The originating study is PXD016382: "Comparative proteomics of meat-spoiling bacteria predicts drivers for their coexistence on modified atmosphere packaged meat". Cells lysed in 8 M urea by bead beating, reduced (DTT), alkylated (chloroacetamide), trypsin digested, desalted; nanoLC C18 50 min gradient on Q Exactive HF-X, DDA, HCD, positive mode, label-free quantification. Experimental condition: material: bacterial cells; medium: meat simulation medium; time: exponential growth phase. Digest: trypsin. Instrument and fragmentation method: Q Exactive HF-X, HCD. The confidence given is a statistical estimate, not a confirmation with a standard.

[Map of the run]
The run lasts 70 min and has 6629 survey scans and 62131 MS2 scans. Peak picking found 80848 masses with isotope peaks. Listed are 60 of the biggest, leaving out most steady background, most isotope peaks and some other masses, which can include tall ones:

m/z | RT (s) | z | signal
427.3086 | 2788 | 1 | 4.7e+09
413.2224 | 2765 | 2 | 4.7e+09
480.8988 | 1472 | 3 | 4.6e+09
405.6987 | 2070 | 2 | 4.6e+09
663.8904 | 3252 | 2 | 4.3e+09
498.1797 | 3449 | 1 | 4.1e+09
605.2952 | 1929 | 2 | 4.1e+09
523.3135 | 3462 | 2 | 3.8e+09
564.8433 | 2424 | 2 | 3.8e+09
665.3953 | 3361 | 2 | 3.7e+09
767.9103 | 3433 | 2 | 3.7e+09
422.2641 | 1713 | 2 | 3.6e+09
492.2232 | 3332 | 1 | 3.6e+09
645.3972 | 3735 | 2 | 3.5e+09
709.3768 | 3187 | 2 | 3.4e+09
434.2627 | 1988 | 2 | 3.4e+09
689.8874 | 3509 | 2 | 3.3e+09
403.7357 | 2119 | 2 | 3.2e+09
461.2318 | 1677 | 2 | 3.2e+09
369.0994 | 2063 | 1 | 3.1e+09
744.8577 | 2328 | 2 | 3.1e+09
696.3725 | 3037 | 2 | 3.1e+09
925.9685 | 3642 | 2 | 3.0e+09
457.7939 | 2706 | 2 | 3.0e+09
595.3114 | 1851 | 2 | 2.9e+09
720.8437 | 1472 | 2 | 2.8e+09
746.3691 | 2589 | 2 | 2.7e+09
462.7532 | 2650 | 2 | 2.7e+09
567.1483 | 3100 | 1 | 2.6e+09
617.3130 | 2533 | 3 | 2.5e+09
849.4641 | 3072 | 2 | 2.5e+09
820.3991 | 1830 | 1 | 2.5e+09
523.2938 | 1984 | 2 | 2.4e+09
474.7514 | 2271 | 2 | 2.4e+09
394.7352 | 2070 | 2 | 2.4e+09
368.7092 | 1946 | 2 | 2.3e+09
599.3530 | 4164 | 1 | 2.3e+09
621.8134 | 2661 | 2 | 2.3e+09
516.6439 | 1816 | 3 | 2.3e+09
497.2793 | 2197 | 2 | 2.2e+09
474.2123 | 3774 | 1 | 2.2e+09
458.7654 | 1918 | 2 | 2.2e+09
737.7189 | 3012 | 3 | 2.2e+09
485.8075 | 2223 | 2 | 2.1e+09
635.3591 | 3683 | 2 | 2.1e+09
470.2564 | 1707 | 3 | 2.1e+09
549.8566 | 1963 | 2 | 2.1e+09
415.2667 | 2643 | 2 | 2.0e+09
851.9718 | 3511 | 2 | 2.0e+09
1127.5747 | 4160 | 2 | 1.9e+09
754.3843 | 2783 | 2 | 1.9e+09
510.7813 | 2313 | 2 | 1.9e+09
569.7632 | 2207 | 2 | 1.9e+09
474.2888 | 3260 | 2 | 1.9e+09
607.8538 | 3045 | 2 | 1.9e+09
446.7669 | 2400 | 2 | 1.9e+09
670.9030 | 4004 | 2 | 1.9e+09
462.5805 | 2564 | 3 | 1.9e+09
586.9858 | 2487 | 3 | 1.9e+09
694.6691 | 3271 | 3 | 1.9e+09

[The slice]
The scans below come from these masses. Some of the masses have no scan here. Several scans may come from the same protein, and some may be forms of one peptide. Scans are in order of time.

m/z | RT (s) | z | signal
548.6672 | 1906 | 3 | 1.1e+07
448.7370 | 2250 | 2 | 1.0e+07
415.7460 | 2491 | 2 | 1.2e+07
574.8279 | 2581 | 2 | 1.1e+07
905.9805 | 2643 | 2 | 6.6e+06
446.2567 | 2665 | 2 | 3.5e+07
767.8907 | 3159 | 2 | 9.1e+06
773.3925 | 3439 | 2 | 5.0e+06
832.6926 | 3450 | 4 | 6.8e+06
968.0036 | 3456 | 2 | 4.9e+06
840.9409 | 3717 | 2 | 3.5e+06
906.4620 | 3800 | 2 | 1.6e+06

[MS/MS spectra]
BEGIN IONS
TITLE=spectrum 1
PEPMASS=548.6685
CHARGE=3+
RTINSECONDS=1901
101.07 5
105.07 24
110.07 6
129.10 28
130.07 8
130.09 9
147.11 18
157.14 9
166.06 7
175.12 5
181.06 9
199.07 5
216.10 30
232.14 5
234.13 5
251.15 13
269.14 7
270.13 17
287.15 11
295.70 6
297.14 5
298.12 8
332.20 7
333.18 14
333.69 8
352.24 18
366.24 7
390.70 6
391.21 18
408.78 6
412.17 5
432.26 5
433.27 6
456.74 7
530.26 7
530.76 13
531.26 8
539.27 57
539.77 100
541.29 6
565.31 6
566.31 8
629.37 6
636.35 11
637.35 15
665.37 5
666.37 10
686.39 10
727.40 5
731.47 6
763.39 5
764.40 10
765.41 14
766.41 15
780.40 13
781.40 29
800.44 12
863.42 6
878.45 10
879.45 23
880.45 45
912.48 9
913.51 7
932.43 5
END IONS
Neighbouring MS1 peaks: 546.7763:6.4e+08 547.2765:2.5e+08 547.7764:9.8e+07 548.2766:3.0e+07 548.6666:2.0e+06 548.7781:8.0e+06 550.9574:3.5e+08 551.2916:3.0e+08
Best match: IHGKPVVINGPTVANK, 90%
Source protein: ABC transporter ATP-binding protein (RAK27_09340, A0AAW9K6I4)
Ions assigned: 147.11: y1 | 332.20: y3 | 629.37: y6 | 686.39: y7 | 800.44: y8 | 251.15: b2 | 731.47: b7 | 366.24: b7++ | 129.10: y1-H2O | 130.09: y1-NH3 | 110.07: immonium H

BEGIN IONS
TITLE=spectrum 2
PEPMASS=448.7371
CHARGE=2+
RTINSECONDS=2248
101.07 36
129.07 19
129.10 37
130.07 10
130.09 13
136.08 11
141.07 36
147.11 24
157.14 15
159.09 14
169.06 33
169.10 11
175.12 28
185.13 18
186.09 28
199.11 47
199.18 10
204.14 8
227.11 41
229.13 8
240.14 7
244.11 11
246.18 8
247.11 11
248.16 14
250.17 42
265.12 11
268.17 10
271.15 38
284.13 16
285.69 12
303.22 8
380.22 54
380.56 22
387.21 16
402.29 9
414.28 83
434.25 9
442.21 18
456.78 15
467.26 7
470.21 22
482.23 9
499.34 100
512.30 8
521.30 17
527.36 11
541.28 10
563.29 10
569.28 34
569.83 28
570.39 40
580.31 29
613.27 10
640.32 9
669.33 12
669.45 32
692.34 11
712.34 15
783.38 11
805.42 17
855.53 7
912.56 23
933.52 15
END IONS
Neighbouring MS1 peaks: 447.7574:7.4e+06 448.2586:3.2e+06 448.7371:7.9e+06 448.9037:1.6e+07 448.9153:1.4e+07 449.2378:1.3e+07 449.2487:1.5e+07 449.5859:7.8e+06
Best match: IAVMYDGK, 90%
Source protein: ABC transporter ATP-binding protein (RAK27_09340, A0AAW9K6I4)
Ions assigned: 147.11: y1 | 204.14: y2 | 482.23: y4 | 613.27: y5 | 712.34: y6 | 783.38: y7 | 185.13: b2 | 129.10: y1-H2O | 130.09: y1-NH3 | 157.14: a2 | 136.08: immonium Y
Likely co-fragmented peptide: ANPEKLEEWTK, charge 3, m/z 448.90; its peaks: 186.09: b2 | 248.16: y2 | 434.25: y3 | 563.29: y4 | 692.34: y5 | 805.42: y6 | 933.52: y7

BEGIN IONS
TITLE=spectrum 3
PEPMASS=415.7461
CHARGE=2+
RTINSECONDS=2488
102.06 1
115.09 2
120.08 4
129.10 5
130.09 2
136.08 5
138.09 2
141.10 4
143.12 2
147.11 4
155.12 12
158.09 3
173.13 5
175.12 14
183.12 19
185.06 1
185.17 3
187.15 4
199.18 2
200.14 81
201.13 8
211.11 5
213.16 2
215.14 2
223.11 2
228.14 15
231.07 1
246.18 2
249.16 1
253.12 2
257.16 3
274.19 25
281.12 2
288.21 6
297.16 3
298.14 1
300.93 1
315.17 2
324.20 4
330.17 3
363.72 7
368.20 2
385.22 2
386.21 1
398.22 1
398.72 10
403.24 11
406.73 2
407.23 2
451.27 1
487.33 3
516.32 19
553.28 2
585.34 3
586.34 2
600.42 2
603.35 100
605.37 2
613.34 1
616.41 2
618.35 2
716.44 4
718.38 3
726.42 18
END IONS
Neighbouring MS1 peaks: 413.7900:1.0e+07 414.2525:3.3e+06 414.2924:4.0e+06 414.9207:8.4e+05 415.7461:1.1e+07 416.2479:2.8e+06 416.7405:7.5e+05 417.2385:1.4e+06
Best match: NLSLEVR, 99%
Source protein: ABC transporter ATP-binding protein (RAK27_09340, A0AAW9K6I4)
Ions assigned: 175.12: y1 | 274.19: y2 | 403.24: y3 | 516.32: y4 | 603.35: y5 | 716.44: y6 | 228.14: b2 | 315.17: b3 | 158.09: y1-NH3 | 257.16: y2-NH3 | 385.22: y3-H2O | 386.21: y3-NH3 | 585.34: y5-H2O | 211.11: b2-NH3 | 297.16: b3-H2O | 298.14: b3-NH3 | 200.14: a2 | 407.23: precursor-NH3++ | 173.13: int. LS-CO | 183.12: int. LS-H2O | 201.13: int. LS | 330.17: int. SLE | 102.06: immonium E

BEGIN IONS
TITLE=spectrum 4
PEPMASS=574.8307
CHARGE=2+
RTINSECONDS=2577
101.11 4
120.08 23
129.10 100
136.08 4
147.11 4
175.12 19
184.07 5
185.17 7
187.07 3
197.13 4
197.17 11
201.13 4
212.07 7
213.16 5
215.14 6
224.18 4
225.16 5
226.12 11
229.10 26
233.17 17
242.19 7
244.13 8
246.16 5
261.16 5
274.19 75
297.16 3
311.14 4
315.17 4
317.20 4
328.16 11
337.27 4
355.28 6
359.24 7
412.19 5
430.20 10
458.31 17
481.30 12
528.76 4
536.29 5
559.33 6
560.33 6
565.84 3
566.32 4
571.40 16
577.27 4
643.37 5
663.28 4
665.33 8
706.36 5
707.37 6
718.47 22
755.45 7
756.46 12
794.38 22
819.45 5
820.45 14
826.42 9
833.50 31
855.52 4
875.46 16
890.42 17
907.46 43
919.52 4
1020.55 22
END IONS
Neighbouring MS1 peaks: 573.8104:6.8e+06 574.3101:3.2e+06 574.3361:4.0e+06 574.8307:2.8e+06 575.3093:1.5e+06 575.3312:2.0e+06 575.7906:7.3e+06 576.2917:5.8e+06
Best match: KLIEEFDVR, 90%
Source protein: ABC transporter ATP-binding protein (RAK27_09340, A0AAW9K6I4)
Ions assigned: 175.12: y1 | 274.19: y2 | 536.29: y4 | 665.33: y5 | 794.38: y6 | 907.46: y7 | 1020.55: y8 | 242.19: b2 | 355.28: b3 | 875.46: b7 | 224.18: b2-H2O | 225.16: b2-NH3 | 337.27: b3-H2O | 101.11: a1 | 120.08: immonium F

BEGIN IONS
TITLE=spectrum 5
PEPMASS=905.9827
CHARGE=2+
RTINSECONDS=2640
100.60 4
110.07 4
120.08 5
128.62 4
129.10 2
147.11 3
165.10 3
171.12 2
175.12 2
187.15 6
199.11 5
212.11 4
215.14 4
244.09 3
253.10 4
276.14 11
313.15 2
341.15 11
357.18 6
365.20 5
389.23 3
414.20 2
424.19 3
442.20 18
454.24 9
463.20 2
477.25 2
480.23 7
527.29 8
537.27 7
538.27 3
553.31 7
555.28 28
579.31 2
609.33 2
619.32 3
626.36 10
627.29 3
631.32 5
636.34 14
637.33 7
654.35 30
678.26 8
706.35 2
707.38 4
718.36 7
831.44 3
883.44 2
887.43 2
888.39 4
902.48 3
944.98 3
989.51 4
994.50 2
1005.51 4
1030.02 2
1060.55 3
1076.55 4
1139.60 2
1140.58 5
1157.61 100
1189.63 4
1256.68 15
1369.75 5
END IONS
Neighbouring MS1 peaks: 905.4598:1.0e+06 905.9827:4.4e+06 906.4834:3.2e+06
Best match: TPNELVPASALSGGNQQK, 99%
Source protein: ABC transporter ATP-binding protein (RAK27_09340, A0AAW9K6I4)
Ions assigned: 147.11: y1 | 631.32: y6 | 718.36: y7 | 831.44: y8 | 902.48: y9 | 989.51: y10 | 1060.55: y11 | 1157.61: y12 | 579.31: y12++ | 1256.68: y13 | 1369.75: y14 | 199.11: b2 | 313.15: b3 | 442.20: b4 | 555.28: b5 | 654.35: b6 | 129.10: y1-H2O | 1139.60: y12-H2O | 1140.58: y12-NH3 | 424.19: b4-H2O | 537.27: b5-H2O | 636.34: b6-H2O | 637.33: b6-NH3 | 171.12: a2 | 414.20: a4 | 527.29: a5 | 626.36: a6 | 212.11: int. PN | 244.09: int. NE | 341.15: int. PNE | 357.18: int. NEL | 454.24: int. PNEL | 553.31: int. PNELV

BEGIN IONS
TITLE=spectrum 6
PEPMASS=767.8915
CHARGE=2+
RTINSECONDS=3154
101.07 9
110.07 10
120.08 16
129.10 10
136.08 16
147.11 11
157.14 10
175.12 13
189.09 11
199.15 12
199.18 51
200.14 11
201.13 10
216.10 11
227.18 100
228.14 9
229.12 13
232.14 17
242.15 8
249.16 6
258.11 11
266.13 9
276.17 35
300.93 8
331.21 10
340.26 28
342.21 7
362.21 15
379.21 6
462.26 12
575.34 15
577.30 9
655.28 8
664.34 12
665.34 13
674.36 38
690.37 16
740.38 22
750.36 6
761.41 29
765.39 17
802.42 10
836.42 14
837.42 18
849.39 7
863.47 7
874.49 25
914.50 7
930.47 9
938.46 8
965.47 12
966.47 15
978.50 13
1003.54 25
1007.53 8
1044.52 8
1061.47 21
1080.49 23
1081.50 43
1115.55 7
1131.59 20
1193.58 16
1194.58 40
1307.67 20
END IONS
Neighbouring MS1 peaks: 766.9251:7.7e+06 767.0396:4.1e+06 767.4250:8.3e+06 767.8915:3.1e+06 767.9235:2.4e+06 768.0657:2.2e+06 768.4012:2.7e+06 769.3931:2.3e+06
Best match: STSQQELADLMVGR, 99%
Source protein: ABC transporter ATP-binding protein (RAK27_09340, A0AAW9K6I4)
Ions assigned: 175.12: y1 | 232.14: y2 | 331.21: y3 | 462.26: y4 | 575.34: y5 | 690.37: y6 | 761.41: y7 | 874.49: y8 | 1003.54: y9 | 1131.59: y10 | 189.09: b2 | 665.34: y12-NH3++ | 258.11: b3-H2O | 101.07: immonium Q
Likely co-fragmented peptide: ILILDEATSSVDTR, charge 2, m/z 766.93; its peaks: 227.18: b2 | 276.17: y2 | 340.26: b3 | 577.30: y5 | 664.34: y6 | 765.39: y7 | 836.42: y8 | 965.47: y9 | 1080.49: y10 | 1193.58: y11

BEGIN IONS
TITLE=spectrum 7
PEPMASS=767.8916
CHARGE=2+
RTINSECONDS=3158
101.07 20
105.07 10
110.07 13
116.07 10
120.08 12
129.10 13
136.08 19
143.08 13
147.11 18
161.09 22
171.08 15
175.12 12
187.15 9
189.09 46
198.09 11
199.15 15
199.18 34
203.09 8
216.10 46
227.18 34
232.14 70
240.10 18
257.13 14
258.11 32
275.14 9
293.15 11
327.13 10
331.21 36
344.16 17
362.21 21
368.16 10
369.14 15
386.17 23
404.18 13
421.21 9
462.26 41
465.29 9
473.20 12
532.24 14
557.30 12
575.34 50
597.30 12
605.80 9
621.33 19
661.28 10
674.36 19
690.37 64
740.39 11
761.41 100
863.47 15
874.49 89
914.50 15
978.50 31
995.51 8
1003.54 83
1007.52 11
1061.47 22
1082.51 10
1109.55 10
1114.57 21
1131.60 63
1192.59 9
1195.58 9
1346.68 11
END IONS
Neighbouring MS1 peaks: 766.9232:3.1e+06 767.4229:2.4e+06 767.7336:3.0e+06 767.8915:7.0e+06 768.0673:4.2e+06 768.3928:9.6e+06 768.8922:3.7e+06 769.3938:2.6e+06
The same precursor as scan 6 and at about the same time. The peaks in common include scan 6's y3, y4, y5, y6, y7, y8, y9 and y10.
Best match: STSQQELADLMVGR, 99%
Source protein: ABC transporter ATP-binding protein (RAK27_09340, A0AAW9K6I4)
Ions assigned: 175.12: y1 | 232.14: y2 | 331.21: y3 | 462.26: y4 | 575.34: y5 | 690.37: y6 | 761.41: y7 | 874.49: y8 | 1003.54: y9 | 1131.60: y10 | 1346.68: y12 | 189.09: b2 | 404.18: b4 | 532.24: b5 | 661.28: b6 | 1114.57: y10-NH3 | 557.30: y10-H2O++ | 621.33: y11-H2O++ | 171.08: b2-H2O | 258.11: b3-H2O | 386.17: b4-H2O | 161.09: a2 | 198.09: int. SQ-H2O | 216.10: int. SQ | 257.13: int. QQ | 344.16: int. SQQ | 473.20: int. SQQE | 101.07: immonium Q

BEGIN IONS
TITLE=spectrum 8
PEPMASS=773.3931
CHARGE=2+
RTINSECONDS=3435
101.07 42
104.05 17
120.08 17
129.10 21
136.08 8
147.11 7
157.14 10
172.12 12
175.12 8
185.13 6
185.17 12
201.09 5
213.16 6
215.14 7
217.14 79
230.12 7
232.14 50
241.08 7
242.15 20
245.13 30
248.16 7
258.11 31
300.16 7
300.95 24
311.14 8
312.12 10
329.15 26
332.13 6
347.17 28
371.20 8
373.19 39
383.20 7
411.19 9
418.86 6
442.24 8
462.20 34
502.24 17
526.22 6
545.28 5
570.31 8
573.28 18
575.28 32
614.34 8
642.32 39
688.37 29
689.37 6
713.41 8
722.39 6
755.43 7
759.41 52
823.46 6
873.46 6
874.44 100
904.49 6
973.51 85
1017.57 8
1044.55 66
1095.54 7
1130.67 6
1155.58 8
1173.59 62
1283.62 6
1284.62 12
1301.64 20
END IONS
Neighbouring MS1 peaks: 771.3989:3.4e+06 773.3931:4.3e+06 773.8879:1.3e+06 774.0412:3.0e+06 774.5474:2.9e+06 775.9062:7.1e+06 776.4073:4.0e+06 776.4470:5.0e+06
Best match: unidentified

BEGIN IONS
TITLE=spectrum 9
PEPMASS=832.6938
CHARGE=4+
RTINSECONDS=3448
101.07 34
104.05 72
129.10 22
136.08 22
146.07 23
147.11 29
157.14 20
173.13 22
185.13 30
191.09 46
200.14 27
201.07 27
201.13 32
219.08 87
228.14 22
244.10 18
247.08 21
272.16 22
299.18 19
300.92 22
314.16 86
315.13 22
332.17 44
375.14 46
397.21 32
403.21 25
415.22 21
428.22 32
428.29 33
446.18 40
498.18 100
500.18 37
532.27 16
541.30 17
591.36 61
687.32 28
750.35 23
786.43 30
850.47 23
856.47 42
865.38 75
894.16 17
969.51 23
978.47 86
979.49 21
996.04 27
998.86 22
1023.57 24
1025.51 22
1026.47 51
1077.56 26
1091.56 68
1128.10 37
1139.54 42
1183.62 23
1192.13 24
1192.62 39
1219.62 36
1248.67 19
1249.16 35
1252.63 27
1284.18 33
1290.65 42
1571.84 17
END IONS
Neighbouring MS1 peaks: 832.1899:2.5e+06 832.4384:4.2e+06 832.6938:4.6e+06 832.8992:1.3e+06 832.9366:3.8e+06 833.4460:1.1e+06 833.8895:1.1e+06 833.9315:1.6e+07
Best match: MSLAENIALQTYYQKPLSNHGFLDYPAIK as its M+2 isotope, 95%
Source protein: ABC transporter ATP-binding protein (RAK27_09340, A0AAW9K6I4)
Ions assigned: 147.11: y1 | 428.29: y4 | 591.36: y5 | 1023.57: y9 | 1571.84: y14 | 786.43: y14++ | 850.47: y15++ | 996.04: y17++ | 1077.56: y18++ | 1128.10: y19++ | 1192.13: y20++ | 1248.67: y21++ | 1284.18: y22++ | 856.47: y22+++ | 894.16: y23+++ | 998.86: y26+++ | 219.08: b2 | 332.17: b3 | 403.21: b4 | 129.10: y1-H2O | 1183.62: y20-NH3++ | 201.07: b2-H2O | 314.16: b3-H2O | 191.09: a2 | 272.16: int. SLA | 299.18: int. NIA | 428.22: int. LAEN | 101.07: immonium Q | 104.05: immonium M | 136.08: immonium Y

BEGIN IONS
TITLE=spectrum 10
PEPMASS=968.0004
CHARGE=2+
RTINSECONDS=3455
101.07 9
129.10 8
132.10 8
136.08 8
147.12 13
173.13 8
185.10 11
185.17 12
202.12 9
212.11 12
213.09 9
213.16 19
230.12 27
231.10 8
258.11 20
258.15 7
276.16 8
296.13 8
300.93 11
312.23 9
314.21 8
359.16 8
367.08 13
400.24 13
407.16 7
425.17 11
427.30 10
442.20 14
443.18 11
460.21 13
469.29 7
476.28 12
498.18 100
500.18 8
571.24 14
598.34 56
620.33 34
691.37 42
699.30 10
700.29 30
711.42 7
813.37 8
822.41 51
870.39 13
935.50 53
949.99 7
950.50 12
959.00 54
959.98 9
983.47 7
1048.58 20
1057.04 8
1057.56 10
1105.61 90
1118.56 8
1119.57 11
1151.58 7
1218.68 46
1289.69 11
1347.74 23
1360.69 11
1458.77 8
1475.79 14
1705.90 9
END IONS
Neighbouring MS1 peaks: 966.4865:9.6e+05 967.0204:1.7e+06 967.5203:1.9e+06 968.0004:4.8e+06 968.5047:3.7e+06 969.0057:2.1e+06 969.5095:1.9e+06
Best match: QTTEQELGLLMAGSSLEK, 99%
Source protein: ABC transporter ATP-binding protein (RAK27_09340, A0AAW9K6I4)
Ions assigned: 147.12: y1 | 276.16: y2 | 476.28: y4 | 620.33: y6 | 691.37: y7 | 822.41: y8 | 935.50: y9 | 1048.58: y10 | 1105.61: y11 | 1218.68: y12 | 1347.74: y13 | 1475.79: y14 | 1705.90: y16 | 230.12: b2 | 460.21: b4 | 129.10: y1-H2O | 258.15: y2-H2O | 1458.77: y14-NH3 | 212.11: b2-H2O | 213.09: b2-NH3 | 442.20: b4-H2O | 443.18: b4-NH3 | 571.24: b5-NH3 | 700.29: b6-NH3 | 813.37: b7-NH3 | 870.39: b8-NH3 | 101.07: a1 | 202.12: a2 | 959.00: precursor-H2O++ | 231.10: int. TE | 258.11: int. EQ | 359.16: int. TEQ

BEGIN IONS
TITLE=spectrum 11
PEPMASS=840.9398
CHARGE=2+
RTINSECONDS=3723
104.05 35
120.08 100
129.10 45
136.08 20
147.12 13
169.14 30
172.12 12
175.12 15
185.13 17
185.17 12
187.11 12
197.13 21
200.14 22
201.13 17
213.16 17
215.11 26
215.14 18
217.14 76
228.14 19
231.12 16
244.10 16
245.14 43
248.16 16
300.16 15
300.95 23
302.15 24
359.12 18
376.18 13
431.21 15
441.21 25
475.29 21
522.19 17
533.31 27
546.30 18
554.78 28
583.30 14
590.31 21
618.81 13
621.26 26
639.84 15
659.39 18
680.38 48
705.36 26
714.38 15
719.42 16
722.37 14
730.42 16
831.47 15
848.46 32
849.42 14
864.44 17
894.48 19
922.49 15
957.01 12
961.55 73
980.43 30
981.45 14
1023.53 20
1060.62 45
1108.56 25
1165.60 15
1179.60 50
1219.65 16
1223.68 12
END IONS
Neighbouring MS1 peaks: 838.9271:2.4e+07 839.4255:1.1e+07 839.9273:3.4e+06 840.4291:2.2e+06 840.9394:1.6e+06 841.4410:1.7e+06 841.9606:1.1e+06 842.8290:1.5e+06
Best match: VDENYVIEMLNITK, 99%
Source protein: ABC transporter ATP-binding protein (RAK27_09340, A0AAW9K6I4)
Ions assigned: 147.12: y1 | 248.16: y2 | 475.29: y4 | 719.42: y6 | 848.46: y7 | 961.55: y8 | 1060.62: y9 | 1223.68: y10 | 215.11: b2 | 621.26: b5 | 129.10: y1-H2O | 187.11: a2 | 359.12: int. DEN | 104.05: immonium M | 136.08: immonium Y

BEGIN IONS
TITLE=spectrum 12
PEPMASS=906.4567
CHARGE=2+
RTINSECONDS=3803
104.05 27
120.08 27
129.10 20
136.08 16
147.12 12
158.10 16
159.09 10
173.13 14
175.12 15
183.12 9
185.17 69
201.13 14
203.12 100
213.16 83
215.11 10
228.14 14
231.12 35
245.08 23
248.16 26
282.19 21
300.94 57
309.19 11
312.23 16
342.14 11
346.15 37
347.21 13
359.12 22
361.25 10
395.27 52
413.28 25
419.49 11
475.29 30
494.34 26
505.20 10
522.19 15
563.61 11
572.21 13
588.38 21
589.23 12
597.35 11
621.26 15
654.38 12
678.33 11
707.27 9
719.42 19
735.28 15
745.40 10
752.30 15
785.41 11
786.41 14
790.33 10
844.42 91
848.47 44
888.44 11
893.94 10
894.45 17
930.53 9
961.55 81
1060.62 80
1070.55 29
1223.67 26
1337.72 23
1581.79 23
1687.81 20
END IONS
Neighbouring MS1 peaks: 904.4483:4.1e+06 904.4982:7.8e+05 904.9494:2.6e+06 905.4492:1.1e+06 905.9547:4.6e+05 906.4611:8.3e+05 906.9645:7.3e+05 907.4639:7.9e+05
Relative to scan 11, the neutral mass is about 131.03 Da heavier. The peaks in common include scan 11's y1, y2, y4, y6, y7, y8, y9 and y10. Moved by the same mass: scan 11's b2 to 346.15 (b3 here), b5 to 752.30 (b6 here).
Best match: MVDENYVIEMLNITK, 90%
Source protein: ABC transporter ATP-binding protein (RAK27_09340, A0AAW9K6I4)
Ions assigned: 147.12: y1 | 248.16: y2 | 361.25: y3 | 475.29: y4 | 588.38: y5 | 719.42: y6 | 848.47: y7 | 961.55: y8 | 1060.62: y9 | 1223.67: y10 | 1337.72: y11 | 1581.79: y13 | 231.12: b2 | 346.15: b3 | 589.23: b5 | 752.30: b6 | 129.10: y1-H2O | 572.21: b5-NH3 | 735.28: b6-NH3 | 203.12: a2 | 185.17: int. VI-CO | 213.16: int. VI | 215.11: int. VD | 228.14: int. LN | 245.08: int. DE | 359.12: int. DEN | 522.19: int. DENY | 104.05: immonium M | 136.08: immonium Y

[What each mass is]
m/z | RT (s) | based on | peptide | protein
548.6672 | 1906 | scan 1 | IHGKPVVINGPTVANK | ABC transporter ATP-binding protein (A0AAW9K6I4)
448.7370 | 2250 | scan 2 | IAVMYDGK | ABC transporter ATP-binding protein (A0AAW9K6I4)
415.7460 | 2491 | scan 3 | NLSLEVR | ABC transporter ATP-binding protein (A0AAW9K6I4)
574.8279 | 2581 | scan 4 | KLIEEFDVR | ABC transporter ATP-binding protein (A0AAW9K6I4)
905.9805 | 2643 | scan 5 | TPNELVPASALSGGNQQK | ABC transporter ATP-binding protein (A0AAW9K6I4)
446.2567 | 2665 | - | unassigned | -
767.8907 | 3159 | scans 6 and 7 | STSQQELADLMVGR | ABC transporter ATP-binding protein (A0AAW9K6I4)
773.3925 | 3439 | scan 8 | unassigned | -
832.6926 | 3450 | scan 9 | MSLAENIALQTYYQKPLSNHGFLDYPAIK as its M+2 isotope | ABC transporter ATP-binding protein (A0AAW9K6I4)
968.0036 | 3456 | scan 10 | QTTEQELGLLMAGSSLEK | ABC transporter ATP-binding protein (A0AAW9K6I4)
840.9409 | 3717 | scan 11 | VDENYVIEMLNITK | ABC transporter ATP-binding protein (A0AAW9K6I4)
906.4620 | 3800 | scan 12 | MVDENYVIEMLNITK | ABC transporter ATP-binding protein (A0AAW9K6I4)

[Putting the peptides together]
- Scans 1, 2, 3, 4, 5, 6, 7, 9, 10, 11 and 12: 10 peptides of ABC transporter ATP-binding protein (RAK27_09340, A0AAW9K6I4). These scans cover residues 1-15, 66-81, 229-242, 278-284, 353-381, 386-412, 474-481 and 490-507 of its 527 residues.